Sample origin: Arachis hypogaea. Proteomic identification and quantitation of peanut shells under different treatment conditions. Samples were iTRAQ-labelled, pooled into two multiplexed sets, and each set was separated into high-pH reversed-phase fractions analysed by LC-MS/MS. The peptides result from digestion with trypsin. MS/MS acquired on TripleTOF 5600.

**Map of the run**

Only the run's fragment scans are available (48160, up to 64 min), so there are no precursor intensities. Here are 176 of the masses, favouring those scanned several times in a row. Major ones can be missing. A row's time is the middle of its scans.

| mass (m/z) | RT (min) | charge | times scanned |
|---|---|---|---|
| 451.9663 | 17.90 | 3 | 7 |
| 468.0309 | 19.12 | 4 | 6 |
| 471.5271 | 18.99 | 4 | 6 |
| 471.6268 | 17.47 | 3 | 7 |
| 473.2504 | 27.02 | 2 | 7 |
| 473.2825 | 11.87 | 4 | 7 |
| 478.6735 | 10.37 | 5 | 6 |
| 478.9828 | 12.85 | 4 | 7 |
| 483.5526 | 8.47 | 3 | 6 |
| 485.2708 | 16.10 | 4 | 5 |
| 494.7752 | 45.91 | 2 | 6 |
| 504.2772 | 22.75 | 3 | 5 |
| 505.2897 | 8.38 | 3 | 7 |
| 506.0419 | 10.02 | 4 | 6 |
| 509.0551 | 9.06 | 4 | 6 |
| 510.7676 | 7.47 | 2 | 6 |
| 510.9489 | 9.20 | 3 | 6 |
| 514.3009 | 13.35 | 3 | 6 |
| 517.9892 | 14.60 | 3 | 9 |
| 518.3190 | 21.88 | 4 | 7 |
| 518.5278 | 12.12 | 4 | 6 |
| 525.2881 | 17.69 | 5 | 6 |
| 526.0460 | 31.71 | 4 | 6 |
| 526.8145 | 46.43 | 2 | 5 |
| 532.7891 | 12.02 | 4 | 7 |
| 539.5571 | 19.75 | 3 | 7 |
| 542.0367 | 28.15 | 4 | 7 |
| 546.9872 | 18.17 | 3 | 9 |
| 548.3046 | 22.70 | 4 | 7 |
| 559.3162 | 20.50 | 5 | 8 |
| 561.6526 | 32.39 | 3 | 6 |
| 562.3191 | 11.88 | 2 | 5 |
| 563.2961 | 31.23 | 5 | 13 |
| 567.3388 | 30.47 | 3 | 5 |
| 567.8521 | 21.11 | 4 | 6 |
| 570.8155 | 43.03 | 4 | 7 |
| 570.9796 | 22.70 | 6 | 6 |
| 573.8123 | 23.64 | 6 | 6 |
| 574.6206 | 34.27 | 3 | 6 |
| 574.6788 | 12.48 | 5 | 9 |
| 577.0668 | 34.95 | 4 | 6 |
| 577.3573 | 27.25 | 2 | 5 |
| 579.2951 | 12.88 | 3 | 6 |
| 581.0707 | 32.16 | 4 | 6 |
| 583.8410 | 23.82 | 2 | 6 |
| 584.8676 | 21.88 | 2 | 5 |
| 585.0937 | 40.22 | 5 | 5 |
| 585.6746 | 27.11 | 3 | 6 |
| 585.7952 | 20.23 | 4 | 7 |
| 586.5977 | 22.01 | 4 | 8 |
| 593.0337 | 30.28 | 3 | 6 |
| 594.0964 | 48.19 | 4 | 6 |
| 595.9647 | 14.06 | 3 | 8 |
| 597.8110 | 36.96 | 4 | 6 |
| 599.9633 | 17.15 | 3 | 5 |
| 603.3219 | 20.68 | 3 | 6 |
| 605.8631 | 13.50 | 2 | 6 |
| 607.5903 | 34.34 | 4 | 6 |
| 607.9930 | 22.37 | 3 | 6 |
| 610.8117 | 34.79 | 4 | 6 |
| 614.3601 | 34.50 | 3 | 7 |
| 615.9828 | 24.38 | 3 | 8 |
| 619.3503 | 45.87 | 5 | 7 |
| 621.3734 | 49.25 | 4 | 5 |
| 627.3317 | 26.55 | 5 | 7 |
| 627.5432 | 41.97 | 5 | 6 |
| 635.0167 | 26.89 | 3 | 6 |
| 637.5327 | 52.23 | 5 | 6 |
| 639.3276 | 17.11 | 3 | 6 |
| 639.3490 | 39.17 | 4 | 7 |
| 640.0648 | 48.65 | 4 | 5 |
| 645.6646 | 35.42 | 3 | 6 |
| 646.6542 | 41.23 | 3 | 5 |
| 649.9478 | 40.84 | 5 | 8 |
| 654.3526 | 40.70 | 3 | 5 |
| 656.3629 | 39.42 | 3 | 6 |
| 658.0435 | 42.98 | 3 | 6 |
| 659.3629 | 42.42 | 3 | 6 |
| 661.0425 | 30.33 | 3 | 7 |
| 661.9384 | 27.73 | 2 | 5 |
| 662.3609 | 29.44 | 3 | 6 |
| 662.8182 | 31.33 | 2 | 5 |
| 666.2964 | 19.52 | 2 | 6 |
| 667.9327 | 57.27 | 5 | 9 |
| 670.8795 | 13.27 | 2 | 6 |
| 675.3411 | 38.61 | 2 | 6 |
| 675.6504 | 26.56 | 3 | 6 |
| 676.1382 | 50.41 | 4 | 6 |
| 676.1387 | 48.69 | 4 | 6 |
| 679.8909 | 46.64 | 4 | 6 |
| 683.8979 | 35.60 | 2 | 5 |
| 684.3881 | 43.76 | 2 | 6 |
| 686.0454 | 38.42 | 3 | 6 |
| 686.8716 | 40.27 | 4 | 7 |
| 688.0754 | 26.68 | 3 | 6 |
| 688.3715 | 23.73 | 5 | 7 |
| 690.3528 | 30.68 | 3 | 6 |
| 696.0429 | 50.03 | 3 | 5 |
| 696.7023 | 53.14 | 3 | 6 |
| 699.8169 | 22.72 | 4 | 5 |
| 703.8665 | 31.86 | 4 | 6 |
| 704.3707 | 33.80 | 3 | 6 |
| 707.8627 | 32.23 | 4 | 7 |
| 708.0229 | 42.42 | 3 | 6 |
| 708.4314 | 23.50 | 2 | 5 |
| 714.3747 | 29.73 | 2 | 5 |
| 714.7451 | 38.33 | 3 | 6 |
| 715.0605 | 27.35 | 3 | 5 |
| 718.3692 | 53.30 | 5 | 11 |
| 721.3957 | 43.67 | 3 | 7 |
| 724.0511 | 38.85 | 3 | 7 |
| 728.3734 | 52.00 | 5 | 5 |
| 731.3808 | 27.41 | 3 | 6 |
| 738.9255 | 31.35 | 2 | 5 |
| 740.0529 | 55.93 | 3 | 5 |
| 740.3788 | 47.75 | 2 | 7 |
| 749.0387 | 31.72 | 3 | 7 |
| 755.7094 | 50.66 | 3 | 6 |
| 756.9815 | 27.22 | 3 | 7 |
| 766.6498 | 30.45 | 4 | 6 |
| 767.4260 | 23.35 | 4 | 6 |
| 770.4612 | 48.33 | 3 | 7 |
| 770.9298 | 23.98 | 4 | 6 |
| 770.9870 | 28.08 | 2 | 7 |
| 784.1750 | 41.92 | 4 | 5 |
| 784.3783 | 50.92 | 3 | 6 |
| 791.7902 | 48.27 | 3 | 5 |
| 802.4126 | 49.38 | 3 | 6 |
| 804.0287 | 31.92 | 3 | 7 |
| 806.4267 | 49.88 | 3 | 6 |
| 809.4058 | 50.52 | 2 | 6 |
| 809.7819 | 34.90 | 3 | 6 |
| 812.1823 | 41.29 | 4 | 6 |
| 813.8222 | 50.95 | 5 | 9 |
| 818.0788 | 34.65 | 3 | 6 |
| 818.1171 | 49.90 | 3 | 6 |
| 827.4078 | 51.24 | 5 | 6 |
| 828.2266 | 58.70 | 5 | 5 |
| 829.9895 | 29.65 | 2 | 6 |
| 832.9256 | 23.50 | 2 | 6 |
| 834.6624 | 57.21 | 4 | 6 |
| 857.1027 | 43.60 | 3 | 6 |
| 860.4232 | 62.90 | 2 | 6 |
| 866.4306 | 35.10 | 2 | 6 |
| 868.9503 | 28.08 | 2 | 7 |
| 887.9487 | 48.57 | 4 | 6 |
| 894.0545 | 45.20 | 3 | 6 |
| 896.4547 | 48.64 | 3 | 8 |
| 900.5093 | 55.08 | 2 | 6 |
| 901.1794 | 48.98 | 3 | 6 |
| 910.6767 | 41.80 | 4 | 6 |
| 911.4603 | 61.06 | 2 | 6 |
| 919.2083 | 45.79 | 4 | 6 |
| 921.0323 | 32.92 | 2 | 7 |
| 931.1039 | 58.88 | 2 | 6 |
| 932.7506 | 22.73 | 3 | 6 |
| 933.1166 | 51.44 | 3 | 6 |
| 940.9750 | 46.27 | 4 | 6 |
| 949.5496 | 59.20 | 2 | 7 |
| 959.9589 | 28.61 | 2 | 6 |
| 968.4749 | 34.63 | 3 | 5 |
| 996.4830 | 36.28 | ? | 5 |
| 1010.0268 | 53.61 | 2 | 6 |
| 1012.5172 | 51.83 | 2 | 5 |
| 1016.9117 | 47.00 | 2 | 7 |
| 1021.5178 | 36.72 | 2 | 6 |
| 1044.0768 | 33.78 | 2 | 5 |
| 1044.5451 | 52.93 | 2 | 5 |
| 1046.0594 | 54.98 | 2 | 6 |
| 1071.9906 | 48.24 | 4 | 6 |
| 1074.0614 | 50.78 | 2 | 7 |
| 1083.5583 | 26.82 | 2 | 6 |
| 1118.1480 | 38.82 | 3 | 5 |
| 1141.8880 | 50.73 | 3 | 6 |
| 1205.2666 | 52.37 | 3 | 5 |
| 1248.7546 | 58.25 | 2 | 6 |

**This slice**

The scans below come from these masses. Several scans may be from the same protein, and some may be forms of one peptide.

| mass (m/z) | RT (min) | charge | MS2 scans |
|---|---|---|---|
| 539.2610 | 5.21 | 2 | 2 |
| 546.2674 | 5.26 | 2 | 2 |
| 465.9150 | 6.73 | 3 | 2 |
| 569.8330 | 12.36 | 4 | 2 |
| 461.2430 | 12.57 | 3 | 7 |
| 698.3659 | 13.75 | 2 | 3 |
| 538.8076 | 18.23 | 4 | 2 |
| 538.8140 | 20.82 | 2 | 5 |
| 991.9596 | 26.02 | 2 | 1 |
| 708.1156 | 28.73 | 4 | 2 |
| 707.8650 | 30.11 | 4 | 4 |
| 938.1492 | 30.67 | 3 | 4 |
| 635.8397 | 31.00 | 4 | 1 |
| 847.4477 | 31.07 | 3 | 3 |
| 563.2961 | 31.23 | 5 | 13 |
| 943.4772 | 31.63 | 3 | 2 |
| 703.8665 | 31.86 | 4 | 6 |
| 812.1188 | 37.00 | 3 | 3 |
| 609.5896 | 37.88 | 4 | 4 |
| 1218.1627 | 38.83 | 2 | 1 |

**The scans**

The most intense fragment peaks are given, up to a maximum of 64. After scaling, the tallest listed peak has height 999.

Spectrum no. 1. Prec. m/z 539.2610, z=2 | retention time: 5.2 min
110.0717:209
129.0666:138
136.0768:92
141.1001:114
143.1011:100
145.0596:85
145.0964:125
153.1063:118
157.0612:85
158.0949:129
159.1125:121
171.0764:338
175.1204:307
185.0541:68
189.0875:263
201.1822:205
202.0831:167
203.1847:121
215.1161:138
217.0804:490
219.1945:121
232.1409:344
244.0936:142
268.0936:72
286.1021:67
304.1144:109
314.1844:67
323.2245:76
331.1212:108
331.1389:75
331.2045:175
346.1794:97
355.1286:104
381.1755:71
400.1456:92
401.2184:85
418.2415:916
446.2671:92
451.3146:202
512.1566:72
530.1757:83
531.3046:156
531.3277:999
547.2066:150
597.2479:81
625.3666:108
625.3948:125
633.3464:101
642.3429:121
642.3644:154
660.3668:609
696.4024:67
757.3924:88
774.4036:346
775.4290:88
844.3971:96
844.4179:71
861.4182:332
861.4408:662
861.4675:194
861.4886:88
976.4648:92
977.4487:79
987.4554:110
Assignments:
  175.1204 y1
  232.1409 y2
  331.2045 y3
  418.2415 y4
  531.3277 y5
  660.3668 y6
  774.4036 y7
  861.4408 y8
  976.4648 y9
  217.0804 b2
  304.1144 b3
  547.2066 b5
  158.0949 y1-NH3
  215.1161 y2-NH3
  314.1844 y3-NH3
  401.2184 y4-NH3
  642.3644 y6-H2O
  757.3924 y7-NH3
  844.4179 y8-NH3
  286.1021 b3-H2O
  400.1456 b4-H2O
  530.1757 b5-NH3
  189.0875 a2
  202.0831 int(SN)
  244.0936 int(NE)
Proposed peptide: TDSNEISVGR [99%]
From: a variant or close relative of Legume lectin domain-containing protein (Ahy_A09g041451, A0A445BCT0)

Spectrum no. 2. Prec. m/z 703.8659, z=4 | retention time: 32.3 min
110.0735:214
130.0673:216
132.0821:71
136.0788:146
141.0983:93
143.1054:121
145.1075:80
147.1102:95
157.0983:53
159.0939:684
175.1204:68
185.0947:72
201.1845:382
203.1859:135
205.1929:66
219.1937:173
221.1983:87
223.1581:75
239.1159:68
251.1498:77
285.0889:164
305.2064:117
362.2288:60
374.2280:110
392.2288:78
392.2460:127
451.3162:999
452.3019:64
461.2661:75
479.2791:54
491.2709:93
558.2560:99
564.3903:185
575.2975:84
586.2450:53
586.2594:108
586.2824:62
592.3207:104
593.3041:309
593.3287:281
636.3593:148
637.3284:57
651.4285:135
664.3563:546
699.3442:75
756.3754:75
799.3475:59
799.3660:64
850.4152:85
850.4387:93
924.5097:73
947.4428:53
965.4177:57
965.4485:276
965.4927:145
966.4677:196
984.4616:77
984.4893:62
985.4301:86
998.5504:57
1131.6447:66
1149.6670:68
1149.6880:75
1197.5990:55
Assignments:
  451.3162 y1
  651.4285 y3
  1149.6880 y8
  924.5097 y14 2+
  392.2460 b1
  479.2791 b2
  593.3287 b3
  664.3563 b4
  850.4387 b5
  965.4485 b6
  461.2661 b2-H2O
  947.4428 b6-H2O
  966.4677 b15-NH3 2+
  636.3593 a4
  239.1159 int(TH)
  251.1498 int(HI)
  586.2594 int(PSYTH)
  699.3442 int(PSYTHI)
  110.0735 imm H
  159.0939 imm W
Proposed peptide: [+304.2054]-SSNAWDPSYTHIGIDVNSIK[+304.2054] [90%]
From: a variant or close relative of Legume lectin domain-containing protein (Ahy_A09g041451, A0A445BCT0)

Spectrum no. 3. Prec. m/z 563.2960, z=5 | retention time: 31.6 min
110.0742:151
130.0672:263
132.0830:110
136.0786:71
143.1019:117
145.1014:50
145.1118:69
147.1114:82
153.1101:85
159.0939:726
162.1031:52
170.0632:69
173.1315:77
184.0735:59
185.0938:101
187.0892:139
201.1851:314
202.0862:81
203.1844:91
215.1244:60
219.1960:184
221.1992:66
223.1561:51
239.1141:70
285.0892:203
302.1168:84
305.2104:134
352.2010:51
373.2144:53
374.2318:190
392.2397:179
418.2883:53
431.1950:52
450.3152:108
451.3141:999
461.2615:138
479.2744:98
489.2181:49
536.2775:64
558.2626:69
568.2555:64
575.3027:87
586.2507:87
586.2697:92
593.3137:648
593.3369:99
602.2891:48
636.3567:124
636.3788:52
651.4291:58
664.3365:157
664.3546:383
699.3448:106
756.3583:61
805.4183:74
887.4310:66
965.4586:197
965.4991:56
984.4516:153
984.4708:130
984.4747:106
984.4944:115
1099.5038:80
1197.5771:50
Same neutral mass as scan 2, in a different charge state. Shared peaks include that scan's b1, b2, b4, b6, y1 and y3.
Assignments:
  451.3141 y1
  651.4291 y3
  392.2397 b1
  479.2744 b2
  593.3137 b3
  664.3546 b4
  965.4586 b6
  374.2318 y4-H2O 2+
  461.2615 b2-H2O
  575.3027 b3-H2O
  636.3567 a4
  239.1141 int(TH)
  699.3448 int(PSYTHI)
  136.0786 imm Y
  159.0939 imm W
  305.2104 whole tag
Proposed peptide: [+304.2054]-SSNAWDPSYTHIGIDVNSIK[+304.2054] [90%]
From: a variant or close relative of Legume lectin domain-containing protein (Ahy_A09g041451, A0A445BCT0)

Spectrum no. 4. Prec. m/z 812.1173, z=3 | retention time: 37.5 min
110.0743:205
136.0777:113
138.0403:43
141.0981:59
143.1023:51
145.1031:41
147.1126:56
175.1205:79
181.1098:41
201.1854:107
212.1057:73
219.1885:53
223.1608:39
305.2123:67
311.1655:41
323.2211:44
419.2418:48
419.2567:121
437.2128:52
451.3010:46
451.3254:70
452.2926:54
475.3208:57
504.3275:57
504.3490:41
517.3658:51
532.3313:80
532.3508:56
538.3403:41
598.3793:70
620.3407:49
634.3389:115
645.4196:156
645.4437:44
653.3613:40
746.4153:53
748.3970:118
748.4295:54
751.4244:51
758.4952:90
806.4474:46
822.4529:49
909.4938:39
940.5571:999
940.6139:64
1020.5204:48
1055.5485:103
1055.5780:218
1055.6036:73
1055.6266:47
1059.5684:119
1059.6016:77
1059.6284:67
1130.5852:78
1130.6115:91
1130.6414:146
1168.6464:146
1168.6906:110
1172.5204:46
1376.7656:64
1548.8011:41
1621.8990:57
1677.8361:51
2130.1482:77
Assignments:
  175.1205 y1
  940.5571 y8
  1055.5780 y9
  1168.6464 y10
  653.3613 y11 2+
  1376.7656 y12
  1548.8011 y14
  419.2567 b1
  532.3313 b2
  645.4196 b3
  758.4952 b4
  1130.6414 b18 2+
  504.3490 a2
  806.4474 prec-NH3 3+
  437.2128 int(DAHI)
  305.2123 whole tag
Proposed peptide: [+304.2054]-NLILQGDAHIDPNVLQLTR [99%]
From: Legume lectin domain-containing protein (Ahy_A09g041451, A0A445BCT0)

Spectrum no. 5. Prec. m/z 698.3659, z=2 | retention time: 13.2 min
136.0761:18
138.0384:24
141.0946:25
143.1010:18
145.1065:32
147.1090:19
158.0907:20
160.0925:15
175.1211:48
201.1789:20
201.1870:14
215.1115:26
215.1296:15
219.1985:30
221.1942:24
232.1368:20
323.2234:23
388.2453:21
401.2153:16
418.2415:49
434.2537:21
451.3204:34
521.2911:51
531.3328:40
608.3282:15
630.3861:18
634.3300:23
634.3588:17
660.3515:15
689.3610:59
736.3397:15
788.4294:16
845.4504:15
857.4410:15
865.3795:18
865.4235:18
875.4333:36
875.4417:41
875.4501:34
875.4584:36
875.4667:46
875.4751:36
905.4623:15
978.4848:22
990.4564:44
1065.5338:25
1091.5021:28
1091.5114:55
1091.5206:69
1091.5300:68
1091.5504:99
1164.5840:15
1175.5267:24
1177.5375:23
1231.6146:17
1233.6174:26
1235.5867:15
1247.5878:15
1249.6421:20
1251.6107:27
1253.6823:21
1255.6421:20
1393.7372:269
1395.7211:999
Assignments:
  175.1211 y1
  232.1368 y2
  418.2415 y4
  531.3328 y5
  788.4294 y7
  875.4584 y8
  521.2911 b2
  608.3282 b3
  865.4235 b5
  1065.5338 b7
  1164.5840 b8
  158.0907 y1-NH3
  215.1115 y2-NH3
  401.2153 y4-NH3
  857.4410 y8-H2O
  689.3610 prec-H2O 2+
Proposed peptide: [+304.2054]-TDSQEISVGR [99%]
From: Legume lectin domain-containing protein (Ahy_A09g041451, A0A445BCT0)

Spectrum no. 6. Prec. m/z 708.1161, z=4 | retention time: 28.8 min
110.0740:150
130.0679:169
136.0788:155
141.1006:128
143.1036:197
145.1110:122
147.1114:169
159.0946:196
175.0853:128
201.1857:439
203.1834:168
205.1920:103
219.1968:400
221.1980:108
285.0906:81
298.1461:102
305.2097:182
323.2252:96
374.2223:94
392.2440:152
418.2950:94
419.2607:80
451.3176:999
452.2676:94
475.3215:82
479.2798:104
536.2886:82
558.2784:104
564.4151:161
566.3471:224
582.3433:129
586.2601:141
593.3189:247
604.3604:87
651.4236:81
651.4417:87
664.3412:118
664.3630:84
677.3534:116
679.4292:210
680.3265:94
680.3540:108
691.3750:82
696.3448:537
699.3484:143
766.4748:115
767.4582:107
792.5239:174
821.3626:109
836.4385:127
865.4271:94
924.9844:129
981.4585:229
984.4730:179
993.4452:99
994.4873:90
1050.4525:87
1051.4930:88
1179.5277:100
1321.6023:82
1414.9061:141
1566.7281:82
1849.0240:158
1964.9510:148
Assignments:
  451.3176 y1
  651.4417 y3
  392.2440 b1
  479.2798 b2
  593.3189 b3
  680.3540 b4
  981.4585 b6
  1566.7281 b11
  1964.9510 b15
  566.3471 y8-H2O 2+
  586.2601 int(PSYTH)
  699.3484 int(PSYTHI)
  110.0740 imm H
  159.0946 imm W
Proposed peptide: [+304.2054]-SSNSWDPSYTHIGIDVNSIK[+304.2054] picked at isotope +1 [60%] / [+304.2054]-SSNSWDPSYTHIGIDVN[+0.9840]SIK[+304.2054] [30%]
Either deamidation, or the instrument picked a heavier isotope.
From: Legume lectin domain-containing protein (Ahy_A09g041451, A0A445BCT0)

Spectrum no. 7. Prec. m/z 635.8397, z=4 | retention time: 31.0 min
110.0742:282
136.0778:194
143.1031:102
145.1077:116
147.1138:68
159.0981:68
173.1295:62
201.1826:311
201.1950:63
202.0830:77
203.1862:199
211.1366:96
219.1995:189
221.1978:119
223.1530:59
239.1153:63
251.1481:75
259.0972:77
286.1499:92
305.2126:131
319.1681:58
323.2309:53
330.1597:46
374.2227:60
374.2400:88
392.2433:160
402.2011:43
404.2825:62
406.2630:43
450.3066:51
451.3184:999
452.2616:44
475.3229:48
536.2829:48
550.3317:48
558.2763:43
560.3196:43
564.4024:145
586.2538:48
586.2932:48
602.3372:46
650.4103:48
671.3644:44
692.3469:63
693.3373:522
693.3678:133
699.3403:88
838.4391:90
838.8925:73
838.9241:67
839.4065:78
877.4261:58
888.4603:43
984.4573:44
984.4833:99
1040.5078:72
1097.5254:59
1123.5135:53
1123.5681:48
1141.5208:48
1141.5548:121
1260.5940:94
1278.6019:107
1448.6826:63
Assignments:
  451.3184 y1
  564.4024 y2
  392.2433 b1
  693.3373 b3
  877.4261 b5
  1040.5078 b6
  1141.5548 b7
  1278.6019 b8
  1448.6826 b10
  838.9241 b12 2+
  888.4603 b13 2+
  374.2400 y4-H2O 2+
  560.3196 b2-H2O
  1260.5940 b8-H2O
  550.3317 a2
  202.0830 int(NS)
  239.1153 int(TH)
  251.1481 int(HI)
  110.0742 imm H
  136.0778 imm Y
  305.2126 whole tag
Proposed peptide: [+304.2054]-SWDPSYTHIGIDVNSIK[+304.2054] [99%]
From: Legume lectin domain-containing protein (Ahy_A09g041451, A0A445BCT0)

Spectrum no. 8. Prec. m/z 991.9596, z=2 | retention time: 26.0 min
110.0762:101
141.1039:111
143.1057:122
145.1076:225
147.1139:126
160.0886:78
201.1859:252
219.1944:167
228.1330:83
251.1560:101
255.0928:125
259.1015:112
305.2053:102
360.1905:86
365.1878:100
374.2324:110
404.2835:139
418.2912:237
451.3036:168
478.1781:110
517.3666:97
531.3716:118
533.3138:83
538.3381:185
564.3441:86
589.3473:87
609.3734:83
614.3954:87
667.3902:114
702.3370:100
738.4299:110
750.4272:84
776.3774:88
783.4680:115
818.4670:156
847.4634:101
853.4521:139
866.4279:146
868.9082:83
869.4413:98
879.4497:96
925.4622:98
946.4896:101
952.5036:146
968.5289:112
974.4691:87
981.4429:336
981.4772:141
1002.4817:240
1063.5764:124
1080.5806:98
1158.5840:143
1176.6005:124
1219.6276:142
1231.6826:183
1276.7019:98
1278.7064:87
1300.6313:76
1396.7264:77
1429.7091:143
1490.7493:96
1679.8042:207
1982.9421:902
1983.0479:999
Assignments:
  1002.4817 y9
  866.4279 b5
  981.4429 b6
  1679.8042 b12
  868.9082 b13 2+
  925.4622 b14 2+
  1982.9421 prec
Proposed peptide: [+304.2054]-SSNSWDPSYTHIGID [60%]
From: Legume lectin domain-containing protein (Ahy_A09g041451, A0A445BCT0), if the peptide is right

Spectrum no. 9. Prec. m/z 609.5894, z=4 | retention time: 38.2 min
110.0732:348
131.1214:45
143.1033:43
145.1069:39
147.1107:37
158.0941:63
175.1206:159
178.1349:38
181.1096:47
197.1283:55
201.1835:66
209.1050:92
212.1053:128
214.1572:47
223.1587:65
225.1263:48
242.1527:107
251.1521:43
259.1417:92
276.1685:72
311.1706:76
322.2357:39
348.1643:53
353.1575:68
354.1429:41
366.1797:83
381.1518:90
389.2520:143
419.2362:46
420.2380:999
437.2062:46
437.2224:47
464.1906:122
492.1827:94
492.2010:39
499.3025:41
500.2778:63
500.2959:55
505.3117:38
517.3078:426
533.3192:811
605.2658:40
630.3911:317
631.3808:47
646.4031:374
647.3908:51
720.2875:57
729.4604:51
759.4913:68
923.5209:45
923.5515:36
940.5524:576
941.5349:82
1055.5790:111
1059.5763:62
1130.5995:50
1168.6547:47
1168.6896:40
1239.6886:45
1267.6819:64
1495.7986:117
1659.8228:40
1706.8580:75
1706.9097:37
Relative to scan 4, this peptide measures about 1.00 Da heavier. Shared peaks include scan 4's y1, y8, y9 and y10. Moved by the same mass: scan 4's b2 to 533.3192, b3 to 646.4031, b4 to 759.4913.
Assignments:
  175.1206 y1
  276.1685 y2
  389.2520 y3
  517.3078 y4
  630.3911 y5
  729.4604 y6
  940.5524 y8
  1055.5790 y9
  1168.6547 y10
  420.2380 b1
  533.3192 b2
  646.4031 b3
  759.4913 b4
  1267.6819 b9
  1495.7986 b11
  1706.9097 b13
  158.0941 y1-NH3
  259.1417 y2-NH3
  499.3025 y4-H2O
  500.2778 y4-NH3
  923.5209 y8-NH3
  1659.8228 y15-NH3
  1239.6886 a9
  311.1706 int(PNV)
  381.1518 int(GDAH)
  110.0732 imm H
Proposed peptide: [+304.2054]-N[+0.9840]LILQGDAHIDPNVLQLTR [99%]
From: Legume lectin domain-containing protein (Ahy_A09g041451, A0A445BCT0)

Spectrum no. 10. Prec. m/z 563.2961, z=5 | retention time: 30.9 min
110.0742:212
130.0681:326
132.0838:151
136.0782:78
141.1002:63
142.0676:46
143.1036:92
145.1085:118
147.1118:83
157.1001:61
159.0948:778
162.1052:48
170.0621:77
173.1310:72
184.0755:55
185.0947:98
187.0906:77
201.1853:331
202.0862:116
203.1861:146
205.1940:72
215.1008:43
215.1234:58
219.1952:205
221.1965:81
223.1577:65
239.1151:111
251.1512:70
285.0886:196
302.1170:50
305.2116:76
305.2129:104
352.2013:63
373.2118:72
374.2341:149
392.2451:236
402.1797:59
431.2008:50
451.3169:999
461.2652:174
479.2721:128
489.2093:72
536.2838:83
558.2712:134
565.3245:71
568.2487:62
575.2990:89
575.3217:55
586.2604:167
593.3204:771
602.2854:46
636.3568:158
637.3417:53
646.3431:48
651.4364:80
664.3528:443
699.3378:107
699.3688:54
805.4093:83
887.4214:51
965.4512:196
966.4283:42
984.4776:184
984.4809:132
Same precursor as scan 3. The peaks in common include scan 3's b1, b2, b3, b4, b6, y1 and y3.
Assignments:
  451.3169 y1
  651.4364 y3
  392.2451 b1
  479.2721 b2
  593.3204 b3
  664.3528 b4
  965.4512 b6
  374.2341 y4-H2O 2+
  461.2652 b2-H2O
  575.2990 b3-H2O
  646.3431 b4-H2O
  565.3245 a3
  636.3568 a4
  489.2093 int(SYTH)
  586.2604 int(PSYTH)
  110.0742 imm H
  136.0782 imm Y
  305.2116 whole tag
Proposed peptide: [+304.2054]-SSNAWDPSYTHIGIDVNSIK[+304.2054] [90%]
From: a variant or close relative of Legume lectin domain-containing protein (Ahy_A09g041451, A0A445BCT0)

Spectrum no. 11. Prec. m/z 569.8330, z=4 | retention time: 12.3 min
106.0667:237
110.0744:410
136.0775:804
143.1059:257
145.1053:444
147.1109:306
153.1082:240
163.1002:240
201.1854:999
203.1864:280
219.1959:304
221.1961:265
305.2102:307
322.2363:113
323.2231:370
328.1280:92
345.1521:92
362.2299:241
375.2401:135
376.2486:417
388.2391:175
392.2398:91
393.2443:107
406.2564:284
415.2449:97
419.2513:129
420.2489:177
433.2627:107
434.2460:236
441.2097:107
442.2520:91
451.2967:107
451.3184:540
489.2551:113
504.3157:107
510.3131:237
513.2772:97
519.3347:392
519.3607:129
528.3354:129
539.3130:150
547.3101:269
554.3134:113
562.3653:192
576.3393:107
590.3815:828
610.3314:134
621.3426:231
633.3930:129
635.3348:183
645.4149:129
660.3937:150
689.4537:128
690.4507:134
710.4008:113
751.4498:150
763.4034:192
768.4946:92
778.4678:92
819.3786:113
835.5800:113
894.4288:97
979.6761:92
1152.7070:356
Assignments:
  451.3184 y1
  528.3354 y4 2+
  1152.7070 y5
  406.2564 b1
  519.3347 b2
  590.3815 b3
  689.4537 b4
  136.0775 imm Y
  305.2102 whole tag
Proposed peptide: [+304.2054]-TLAVSANYPDGK[+304.2054]K[+304.2054] [99%]
From: Legume lectin domain-containing protein (Ahy_A09g041451, A0A445BCT0)

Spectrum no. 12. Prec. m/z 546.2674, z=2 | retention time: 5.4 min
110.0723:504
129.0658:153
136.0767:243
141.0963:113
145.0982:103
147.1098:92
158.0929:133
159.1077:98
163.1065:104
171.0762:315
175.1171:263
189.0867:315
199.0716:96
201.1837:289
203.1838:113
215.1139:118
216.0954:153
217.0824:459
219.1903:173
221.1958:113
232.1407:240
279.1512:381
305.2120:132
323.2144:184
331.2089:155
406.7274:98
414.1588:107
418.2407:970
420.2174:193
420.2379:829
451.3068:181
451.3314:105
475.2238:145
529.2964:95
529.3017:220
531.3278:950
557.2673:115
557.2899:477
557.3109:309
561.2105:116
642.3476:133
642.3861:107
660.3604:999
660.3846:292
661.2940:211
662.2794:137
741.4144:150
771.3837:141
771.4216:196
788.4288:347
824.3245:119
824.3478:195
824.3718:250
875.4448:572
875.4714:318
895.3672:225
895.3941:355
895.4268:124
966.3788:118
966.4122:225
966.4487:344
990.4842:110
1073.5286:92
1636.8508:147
Against scan 5, this peptide measures about 304.20 Da lighter. The peaks in common include that scan's y1, y2, y4, y5, y7 and y8.
Assignments:
  175.1171 y1
  232.1407 y2
  331.2089 y3
  418.2407 y4
  531.3278 y5
  660.3604 y6
  788.4288 y7
  875.4714 y8
  990.4842 y9
  217.0824 b2
  561.2105 b5
  158.0929 y1-NH3
  215.1139 y2-NH3
  642.3476 y6-H2O
  199.0716 b2-H2O
  414.1588 b4-H2O
  189.0867 a2
Proposed peptide: TDSQEISVGR [99%]
From: Legume lectin domain-containing protein (Ahy_A09g041451, A0A445BCT0)

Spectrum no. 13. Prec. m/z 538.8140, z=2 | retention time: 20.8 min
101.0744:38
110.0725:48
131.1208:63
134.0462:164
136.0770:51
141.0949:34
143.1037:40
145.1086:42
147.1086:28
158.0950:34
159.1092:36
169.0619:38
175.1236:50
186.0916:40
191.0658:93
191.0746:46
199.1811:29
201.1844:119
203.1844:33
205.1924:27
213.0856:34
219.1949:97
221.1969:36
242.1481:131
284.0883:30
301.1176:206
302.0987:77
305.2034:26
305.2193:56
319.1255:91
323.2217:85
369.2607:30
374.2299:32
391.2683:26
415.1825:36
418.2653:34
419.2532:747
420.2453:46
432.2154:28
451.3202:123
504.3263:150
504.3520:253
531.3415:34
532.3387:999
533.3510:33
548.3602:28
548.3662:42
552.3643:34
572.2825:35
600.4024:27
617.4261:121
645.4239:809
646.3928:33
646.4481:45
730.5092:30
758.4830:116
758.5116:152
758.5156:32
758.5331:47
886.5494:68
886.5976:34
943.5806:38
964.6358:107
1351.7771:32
Relative to scan 4, the neutral mass is about 1357.72 Da lighter. Recurring here: scan 4's b1, b2, b3 and b4.
Assignments:
  134.0462 y1
  191.0658 y2
  319.1255 y3
  432.2154 y4
  419.2532 b1
  532.3387 b2
  645.4239 b3
  758.5116 b4
  886.5494 b5
  943.5806 b6
  301.1176 y3-H2O
  302.0987 y3-NH3
  415.1825 y4-NH3
  391.2683 a1
  504.3520 a2
  617.4261 a3
  730.5092 a4
  242.1481 int(LQ)
Proposed peptide: [+304.2054]-NLILQGD [90%] / [+304.2054]-NLIIQGD [5%]
The sequence fits with Ile and with Leu.
From: Legume lectin domain-containing protein (Ahy_A09g041451, A0A445BCT0)

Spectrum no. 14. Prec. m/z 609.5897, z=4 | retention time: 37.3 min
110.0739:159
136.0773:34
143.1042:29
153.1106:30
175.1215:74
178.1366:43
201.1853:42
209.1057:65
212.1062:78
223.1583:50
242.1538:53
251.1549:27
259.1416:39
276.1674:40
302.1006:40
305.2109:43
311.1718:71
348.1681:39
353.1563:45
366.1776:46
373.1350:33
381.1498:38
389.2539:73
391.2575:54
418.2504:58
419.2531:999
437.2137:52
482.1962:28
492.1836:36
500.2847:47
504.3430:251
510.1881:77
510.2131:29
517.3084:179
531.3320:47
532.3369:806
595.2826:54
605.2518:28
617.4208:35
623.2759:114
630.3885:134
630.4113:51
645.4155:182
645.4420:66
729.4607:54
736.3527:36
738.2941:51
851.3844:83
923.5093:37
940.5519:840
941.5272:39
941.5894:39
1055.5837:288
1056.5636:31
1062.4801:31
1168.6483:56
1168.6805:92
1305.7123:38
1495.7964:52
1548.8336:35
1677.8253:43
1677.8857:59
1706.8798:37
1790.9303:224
The same precursor as scan 9. A modification may sit on another residue here, which would move the fragments between the two sites. Recurring here: that scan's y2, y3, y4, y5, y6, y8, y9 and y10.
Assignments:
  175.1215 y1
  276.1674 y2
  389.2539 y3
  517.3084 y4
  630.3885 y5
  729.4607 y6
  940.5519 y8
  1055.5837 y9
  1168.6805 y10
  1305.7123 y11
  1548.8336 y14
  1677.8253 y15
  1790.9303 y16
  419.2531 b1
  532.3369 b2
  645.4155 b3
  1495.7964 b11
  1706.8798 b13
  259.1416 y2-NH3
  500.2847 y4-NH3
  923.5093 y8-NH3
  391.2575 a1
  504.3430 a2
  617.4208 a3
  311.1718 int(PNV)
  366.1776 int(HID)
  373.1350 int(Q[+0.9840]GDA)
  381.1498 int(GDAH)
  437.2137 int(DAHI)
  110.0739 imm H
  305.2109 whole tag
Proposed peptide: [+304.2054]-NLILQ[+0.9840]GDAHIDPNVLQLTR [65%] / [+304.2054]-NLILQGDAHIDPNVLQLTR picked at isotope +1 [30%]
Either deamidation, or the instrument picked a heavier isotope.
From: Legume lectin domain-containing protein (Ahy_A09g041451, A0A445BCT0)

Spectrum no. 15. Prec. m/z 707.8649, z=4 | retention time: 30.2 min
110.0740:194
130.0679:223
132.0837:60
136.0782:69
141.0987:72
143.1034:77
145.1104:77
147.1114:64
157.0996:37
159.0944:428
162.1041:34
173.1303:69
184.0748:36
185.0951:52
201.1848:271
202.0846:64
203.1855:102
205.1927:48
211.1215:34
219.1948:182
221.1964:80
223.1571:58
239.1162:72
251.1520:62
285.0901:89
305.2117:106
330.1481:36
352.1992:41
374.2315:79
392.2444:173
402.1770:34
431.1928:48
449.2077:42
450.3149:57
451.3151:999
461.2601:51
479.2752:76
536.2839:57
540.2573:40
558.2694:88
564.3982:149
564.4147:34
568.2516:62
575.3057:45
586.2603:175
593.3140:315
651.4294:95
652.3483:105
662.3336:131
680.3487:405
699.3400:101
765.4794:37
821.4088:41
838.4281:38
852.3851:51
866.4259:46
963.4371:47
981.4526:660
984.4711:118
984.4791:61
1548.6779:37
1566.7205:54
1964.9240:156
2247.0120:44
Relative to scan 7, this peptide measures about 288.10 Da heavier. The peaks in common include that scan's b1, y1 and y2. Moved by the same mass: that scan's b3 to 981.4526 (b6 here), b8 to 1566.7205 (b11 here).
Assignments:
  451.3151 y1
  564.3982 y2
  651.4294 y3
  765.4794 y4
  392.2444 b1
  479.2752 b2
  593.3140 b3
  680.3487 b4
  866.4259 b5
  981.4526 b6
  1566.7205 b11
  1964.9240 b15
  374.2315 y4-H2O 2+
  461.2601 b2-H2O
  575.3057 b3-H2O
  662.3336 b4-H2O
  963.4371 b6-H2O
  1548.6779 b11-H2O
  838.4281 a5
  352.1992 int(THI)
  402.1770 int(YTH)
  586.2603 int(PSYTH)
  699.3400 int(PSYTHI)
  136.0782 imm Y
  159.0944 imm W
  305.2117 whole tag
Proposed peptide: [+304.2054]-SSNSWDPSYTHIGIDVNSIK[+304.2054] [99%]
From: Legume lectin domain-containing protein (Ahy_A09g041451, A0A445BCT0)

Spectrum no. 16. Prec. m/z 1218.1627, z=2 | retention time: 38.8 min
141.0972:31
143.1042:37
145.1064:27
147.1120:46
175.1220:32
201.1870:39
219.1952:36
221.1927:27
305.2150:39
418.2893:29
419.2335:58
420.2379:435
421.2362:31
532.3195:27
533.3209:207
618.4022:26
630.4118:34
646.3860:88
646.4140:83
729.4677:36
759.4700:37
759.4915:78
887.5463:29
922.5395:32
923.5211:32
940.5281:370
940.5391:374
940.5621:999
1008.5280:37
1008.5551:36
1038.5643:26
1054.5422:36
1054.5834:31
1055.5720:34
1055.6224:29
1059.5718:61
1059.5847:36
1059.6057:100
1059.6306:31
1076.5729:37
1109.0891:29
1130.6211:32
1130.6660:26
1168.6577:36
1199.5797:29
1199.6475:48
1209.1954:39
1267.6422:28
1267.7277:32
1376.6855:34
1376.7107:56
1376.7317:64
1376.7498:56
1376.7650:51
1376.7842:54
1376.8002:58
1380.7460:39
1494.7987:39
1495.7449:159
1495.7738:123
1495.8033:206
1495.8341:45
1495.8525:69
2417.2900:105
Same neutral mass as scan 9, at another charge. Shared peaks include scan 9's b3, b4, b11, y1, y6, y8, y9 and y10.
Assignments:
  175.1220 y1
  729.4677 y6
  940.5621 y8
  1055.5720 y9
  1168.6577 y10
  1376.7650 y12
  1008.5551 y18 2+
  420.2379 b1
  533.3209 b2
  646.4140 b3
  759.4915 b4
  887.5463 b5
  1059.6057 b7
  1130.6211 b8
  1495.8033 b11
  922.5395 y8-H2O
  923.5211 y8-NH3
  1038.5643 y9-NH3
  618.4022 a3
  1209.1954 prec-H2O 2+
Proposed peptide: [+304.2054]-N[+0.9840]LILQGDAHIDPNVLQLTR [99%]
From: Legume lectin domain-containing protein (Ahy_A09g041451, A0A445BCT0)

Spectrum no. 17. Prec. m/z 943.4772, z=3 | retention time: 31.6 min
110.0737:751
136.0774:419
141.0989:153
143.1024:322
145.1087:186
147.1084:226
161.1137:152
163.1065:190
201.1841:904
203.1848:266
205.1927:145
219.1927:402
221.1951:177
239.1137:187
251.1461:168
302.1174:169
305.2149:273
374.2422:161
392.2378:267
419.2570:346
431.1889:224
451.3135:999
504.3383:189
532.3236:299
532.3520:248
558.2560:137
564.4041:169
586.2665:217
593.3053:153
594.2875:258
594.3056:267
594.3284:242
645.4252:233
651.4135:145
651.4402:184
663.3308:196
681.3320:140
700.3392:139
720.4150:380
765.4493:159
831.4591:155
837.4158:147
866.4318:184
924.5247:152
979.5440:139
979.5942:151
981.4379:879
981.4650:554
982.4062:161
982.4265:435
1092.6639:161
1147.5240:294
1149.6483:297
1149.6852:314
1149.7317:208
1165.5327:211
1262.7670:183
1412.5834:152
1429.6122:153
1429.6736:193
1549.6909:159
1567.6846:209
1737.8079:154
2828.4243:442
Same neutral mass as scan 15, at another charge. The peaks in common include that scan's b1, b5, b6, y1, y2 and y3.
Assignments:
  451.3135 y1
  564.4041 y2
  651.4402 y3
  979.5942 y6
  1092.6639 y7
  1149.6852 y8
  1262.7670 y9
  924.5247 y14 2+
  392.2378 b1
  866.4318 b5
  981.4650 b6
  1165.5327 b8
  1429.6736 b10
  374.2422 y4-H2O 2+
  663.3308 b4-NH3
  1147.5240 b8-H2O
  1549.6909 b11-NH3
  586.2665 int(PSYTH)
  110.0737 imm H
  136.0774 imm Y
  305.2149 whole tag
Proposed peptide: [+304.2054]-SSNSWDPSYTHIGIDVNSIK[+304.2054] [99%]
From: Legume lectin domain-containing protein (Ahy_A09g041451, A0A445BCT0)

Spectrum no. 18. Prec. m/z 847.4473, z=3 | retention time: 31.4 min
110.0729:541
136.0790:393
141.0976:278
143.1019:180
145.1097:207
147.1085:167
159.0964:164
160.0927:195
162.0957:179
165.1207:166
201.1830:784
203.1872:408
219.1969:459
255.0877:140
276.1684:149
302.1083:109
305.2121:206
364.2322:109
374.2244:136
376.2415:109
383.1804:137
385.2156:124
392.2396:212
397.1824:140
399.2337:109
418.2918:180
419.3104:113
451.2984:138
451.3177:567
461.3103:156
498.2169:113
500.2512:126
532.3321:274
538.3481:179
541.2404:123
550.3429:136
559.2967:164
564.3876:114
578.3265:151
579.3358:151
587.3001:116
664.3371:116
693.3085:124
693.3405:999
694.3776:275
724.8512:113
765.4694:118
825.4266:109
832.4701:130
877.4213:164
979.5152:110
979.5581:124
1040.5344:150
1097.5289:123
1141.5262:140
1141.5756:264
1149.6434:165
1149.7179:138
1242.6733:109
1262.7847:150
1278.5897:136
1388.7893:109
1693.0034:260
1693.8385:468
The same neutral mass as scan 7, in a different charge state and at about the same time. The peaks in common include that scan's b1, b3, b5, b8 and y1.
Assignments:
  451.3177 y1
  564.3876 y2
  765.4694 y4
  979.5581 y6
  1149.6434 y8
  832.4701 y12 2+
  392.2396 b1
  578.3265 b2
  693.3405 b3
  877.4213 b5
  1141.5262 b7
  1278.5897 b8
  724.8512 b10 2+
  110.0729 imm H
Proposed peptide: [+304.2054]-SWDPSYTHIGIDVNSIK[+304.2054] [99%]
From: Legume lectin domain-containing protein (Ahy_A09g041451, A0A445BCT0)

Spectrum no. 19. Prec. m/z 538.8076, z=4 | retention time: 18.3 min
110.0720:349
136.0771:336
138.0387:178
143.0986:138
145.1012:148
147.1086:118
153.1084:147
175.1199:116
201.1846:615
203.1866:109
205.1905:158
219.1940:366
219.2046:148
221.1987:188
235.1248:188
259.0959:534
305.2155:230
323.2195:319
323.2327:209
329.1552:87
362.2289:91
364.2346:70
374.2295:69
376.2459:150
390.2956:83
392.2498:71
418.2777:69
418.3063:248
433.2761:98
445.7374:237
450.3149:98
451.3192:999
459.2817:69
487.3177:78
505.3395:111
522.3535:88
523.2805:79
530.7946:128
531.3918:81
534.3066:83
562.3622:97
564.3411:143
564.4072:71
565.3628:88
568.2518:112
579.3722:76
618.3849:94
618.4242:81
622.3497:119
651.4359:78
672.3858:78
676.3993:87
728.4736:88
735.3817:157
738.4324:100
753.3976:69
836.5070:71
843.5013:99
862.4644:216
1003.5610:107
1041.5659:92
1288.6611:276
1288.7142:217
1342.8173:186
Relative to scan 18, the neutral mass is about 388.12 Da lighter. The peaks in common include scan 18's y1. Moved by the same mass, divided by the ion's charge: scan 18's b7 to 753.3976 (b4 here), b10 2+ to 530.7946 (b7 2+ here).
Assignments:
  451.3192 y1
  564.4072 y2
  651.4359 y3
  753.3976 b4
  445.7374 b5 2+
  1003.5610 b6
  530.7946 b7 2+
  1288.6611 b9
  374.2295 y4-H2O 2+
  534.3066 prec-H2O 4+
  110.0720 imm H
  136.0771 imm Y
  305.2155 whole tag
Proposed peptide: [+304.2054]-PSYTHIGIDVNSIK[+304.2054] [99%]
From: Legume lectin domain-containing protein (Ahy_A09g041451, A0A445BCT0)

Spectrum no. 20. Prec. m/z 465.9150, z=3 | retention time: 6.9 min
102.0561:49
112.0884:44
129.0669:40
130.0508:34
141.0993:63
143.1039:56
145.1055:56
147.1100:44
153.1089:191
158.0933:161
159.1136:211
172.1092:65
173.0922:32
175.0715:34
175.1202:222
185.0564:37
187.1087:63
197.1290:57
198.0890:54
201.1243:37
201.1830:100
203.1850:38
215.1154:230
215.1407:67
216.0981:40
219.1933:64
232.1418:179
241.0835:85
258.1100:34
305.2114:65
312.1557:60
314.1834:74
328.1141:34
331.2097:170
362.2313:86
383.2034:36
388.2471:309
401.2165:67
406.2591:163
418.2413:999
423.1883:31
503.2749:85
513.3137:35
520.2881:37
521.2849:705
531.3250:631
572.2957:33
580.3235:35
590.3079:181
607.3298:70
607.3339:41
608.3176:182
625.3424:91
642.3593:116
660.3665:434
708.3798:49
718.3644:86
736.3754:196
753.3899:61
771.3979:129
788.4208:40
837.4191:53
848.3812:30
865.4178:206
Same neutral mass as scan 5, in a different charge state, but 6 min earlier. The peaks in common include scan 5's b2, b3, b5, y1, y2, y4, y5 and y7.
Assignments:
  175.1202 y1
  232.1418 y2
  331.2097 y3
  418.2413 y4
  531.3250 y5
  660.3665 y6
  788.4208 y7
  406.2591 b1
  521.2849 b2
  608.3176 b3
  736.3754 b4
  865.4178 b5
  158.0933 y1-NH3
  215.1154 y2-NH3
  314.1834 y3-NH3
  401.2165 y4-NH3
  513.3137 y5-H2O
  642.3593 y6-H2O
  771.3979 y7-NH3
  503.2749 b2-H2O
  590.3079 b3-H2O
  718.3644 b4-H2O
  848.3812 b5-NH3
  580.3235 a3
  708.3798 a4
  837.4191 a5
  159.1136 int(SV-CO)
  187.1087 int(SV)
  198.0890 int(SQ-H2O)
  201.1243 int(IS)
  216.0981 int(SQ)
  258.1100 int(QE)
  102.0561 imm E
  305.2114 whole tag
Proposed peptide: [+304.2054]-TDSQEISVGR [99%]
From: Legume lectin domain-containing protein (Ahy_A09g041451, A0A445BCT0)

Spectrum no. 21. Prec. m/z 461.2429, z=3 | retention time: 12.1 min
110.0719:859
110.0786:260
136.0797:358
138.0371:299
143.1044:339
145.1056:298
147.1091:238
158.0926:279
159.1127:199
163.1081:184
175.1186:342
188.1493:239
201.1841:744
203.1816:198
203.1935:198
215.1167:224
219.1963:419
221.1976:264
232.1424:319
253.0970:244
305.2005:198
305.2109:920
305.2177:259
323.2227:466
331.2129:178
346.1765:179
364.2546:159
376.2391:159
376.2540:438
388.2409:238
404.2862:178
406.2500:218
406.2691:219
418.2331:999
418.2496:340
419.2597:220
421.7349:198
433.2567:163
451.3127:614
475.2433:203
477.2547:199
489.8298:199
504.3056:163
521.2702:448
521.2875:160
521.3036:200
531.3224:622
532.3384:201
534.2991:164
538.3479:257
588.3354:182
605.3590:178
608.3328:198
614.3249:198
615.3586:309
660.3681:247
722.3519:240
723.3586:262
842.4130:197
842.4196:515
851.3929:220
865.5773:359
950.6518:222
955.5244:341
Relative to scan 1, this peptide measures about 304.20 Da heavier. Shared peaks include scan 1's y1, y2, y3, y4, y5 and y6. Moved by the same mass: scan 1's b2 to 521.2875, b5 to 851.3929.
Assignments:
  175.1186 y1
  232.1424 y2
  331.2129 y3
  418.2331 y4
  531.3224 y5
  660.3681 y6
  521.2875 b2
  722.3519 b4
  851.3929 b5
  158.0926 y1-NH3
  215.1167 y2-NH3
  305.2109 whole tag
Proposed peptide: [+304.2054]-TDSNEISVGR [99%]
From: a variant or close relative of Legume lectin domain-containing protein (Ahy_A09g041451, A0A445BCT0)

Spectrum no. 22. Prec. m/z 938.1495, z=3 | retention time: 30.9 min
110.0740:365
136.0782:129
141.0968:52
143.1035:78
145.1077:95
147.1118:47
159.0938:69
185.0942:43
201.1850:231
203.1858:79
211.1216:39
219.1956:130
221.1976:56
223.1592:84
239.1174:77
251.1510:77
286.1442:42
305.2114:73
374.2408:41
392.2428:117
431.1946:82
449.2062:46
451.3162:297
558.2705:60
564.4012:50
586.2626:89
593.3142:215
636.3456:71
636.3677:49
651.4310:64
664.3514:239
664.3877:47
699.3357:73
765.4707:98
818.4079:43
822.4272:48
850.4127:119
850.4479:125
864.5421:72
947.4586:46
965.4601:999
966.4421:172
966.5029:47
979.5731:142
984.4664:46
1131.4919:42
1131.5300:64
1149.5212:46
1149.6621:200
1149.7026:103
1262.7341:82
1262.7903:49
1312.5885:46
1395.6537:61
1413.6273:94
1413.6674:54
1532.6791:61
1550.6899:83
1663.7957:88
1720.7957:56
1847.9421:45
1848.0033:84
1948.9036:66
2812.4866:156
Same neutral mass as scan 2, in a different charge state. Shared peaks include that scan's b1, b3, b4, b5, b6, y1, y3 and y8.
Assignments:
  451.3162 y1
  564.4012 y2
  651.4310 y3
  765.4707 y4
  864.5421 y5
  979.5731 y6
  1149.6621 y8
  1848.0033 y14
  392.2428 b1
  593.3142 b3
  664.3514 b4
  850.4479 b5
  965.4601 b6
  1312.5885 b9
  1413.6674 b10
  1550.6899 b11
  1663.7957 b12
  1720.7957 b13
  1948.9036 b15
  374.2408 y4-H2O 2+
  947.4586 b6-H2O
  1131.5300 b8-H2O
  1395.6537 b10-H2O
  1532.6791 b11-H2O
  966.4421 b15-NH3 2+
  251.1510 int(HI)
  586.2626 int(PSYTH)
  110.0740 imm H
  136.0782 imm Y
  159.0938 imm W
  305.2114 whole tag
Proposed peptide: [+304.2054]-SSNAWDPSYTHIGIDVNSIK[+304.2054] [99%]
From: a variant or close relative of Legume lectin domain-containing protein (Ahy_A09g041451, A0A445BCT0)

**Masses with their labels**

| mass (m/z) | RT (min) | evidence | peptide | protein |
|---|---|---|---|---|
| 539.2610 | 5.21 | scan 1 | TDSNEISVGR | a variant or close relative of Legume lectin domain-containing protein (A0A445BCT0) |
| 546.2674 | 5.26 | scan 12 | TDSQEISVGR | Legume lectin domain-containing protein (A0A445BCT0) |
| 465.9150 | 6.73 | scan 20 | [+304.2054]-TDSQEISVGR | Legume lectin domain-containing protein (A0A445BCT0) |
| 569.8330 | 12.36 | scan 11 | [+304.2054]-TLAVSANYPDGK[+304.2054]K[+304.2054] | Legume lectin domain-containing protein (A0A445BCT0) |
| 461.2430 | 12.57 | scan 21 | [+304.2054]-TDSNEISVGR | a variant or close relative of Legume lectin domain-containing protein (A0A445BCT0) |
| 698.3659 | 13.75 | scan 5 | [+304.2054]-TDSQEISVGR | Legume lectin domain-containing protein (A0A445BCT0) |
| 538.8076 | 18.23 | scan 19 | [+304.2054]-PSYTHIGIDVNSIK[+304.2054] | Legume lectin domain-containing protein (A0A445BCT0) |
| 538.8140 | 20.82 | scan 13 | [+304.2054]-NLILQGD | Legume lectin domain-containing protein (A0A445BCT0) |
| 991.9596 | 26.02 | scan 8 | [+304.2054]-SSNSWDPSYTHIGID (uncertain) | Legume lectin domain-containing protein (A0A445BCT0), if the peptide is right |
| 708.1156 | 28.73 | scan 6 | [+304.2054]-SSNSWDPSYTHIGIDVNSIK[+304.2054] picked at isotope +1 (uncertain) | Legume lectin domain-containing protein (A0A445BCT0) |
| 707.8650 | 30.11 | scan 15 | [+304.2054]-SSNSWDPSYTHIGIDVNSIK[+304.2054] | Legume lectin domain-containing protein (A0A445BCT0) |
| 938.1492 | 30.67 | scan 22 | [+304.2054]-SSNAWDPSYTHIGIDVNSIK[+304.2054] | a variant or close relative of Legume lectin domain-containing protein (A0A445BCT0) |
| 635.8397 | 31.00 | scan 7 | [+304.2054]-SWDPSYTHIGIDVNSIK[+304.2054] | Legume lectin domain-containing protein (A0A445BCT0) |
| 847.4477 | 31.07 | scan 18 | [+304.2054]-SWDPSYTHIGIDVNSIK[+304.2054] | Legume lectin domain-containing protein (A0A445BCT0) |
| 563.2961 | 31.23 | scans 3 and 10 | [+304.2054]-SSNAWDPSYTHIGIDVNSIK[+304.2054] | a variant or close relative of Legume lectin domain-containing protein (A0A445BCT0) |
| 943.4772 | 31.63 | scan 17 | [+304.2054]-SSNSWDPSYTHIGIDVNSIK[+304.2054] | Legume lectin domain-containing protein (A0A445BCT0) |
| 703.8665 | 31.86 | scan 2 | [+304.2054]-SSNAWDPSYTHIGIDVNSIK[+304.2054] | a variant or close relative of Legume lectin domain-containing protein (A0A445BCT0) |
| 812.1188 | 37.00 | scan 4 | [+304.2054]-NLILQGDAHIDPNVLQLTR | Legume lectin domain-containing protein (A0A445BCT0) |
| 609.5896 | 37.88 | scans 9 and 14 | [+304.2054]-N[+0.9840]LILQGDAHIDPNVLQLTR | Legume lectin domain-containing protein (A0A445BCT0) |
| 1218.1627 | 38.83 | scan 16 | [+304.2054]-N[+0.9840]LILQGDAHIDPNVLQLTR | Legume lectin domain-containing protein (A0A445BCT0) |

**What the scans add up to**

- Scans 1, 2, 3, 4, 5, 6, 7, 9, 10, 11, 12, 13, 14, 15, 16, 17, 18, 19, 20, 21 and 22: 9 peptides of Legume lectin domain-containing protein (Ahy_A09g041451, A0A445BCT0) or of its close relatives. Scan 8 may belong here too.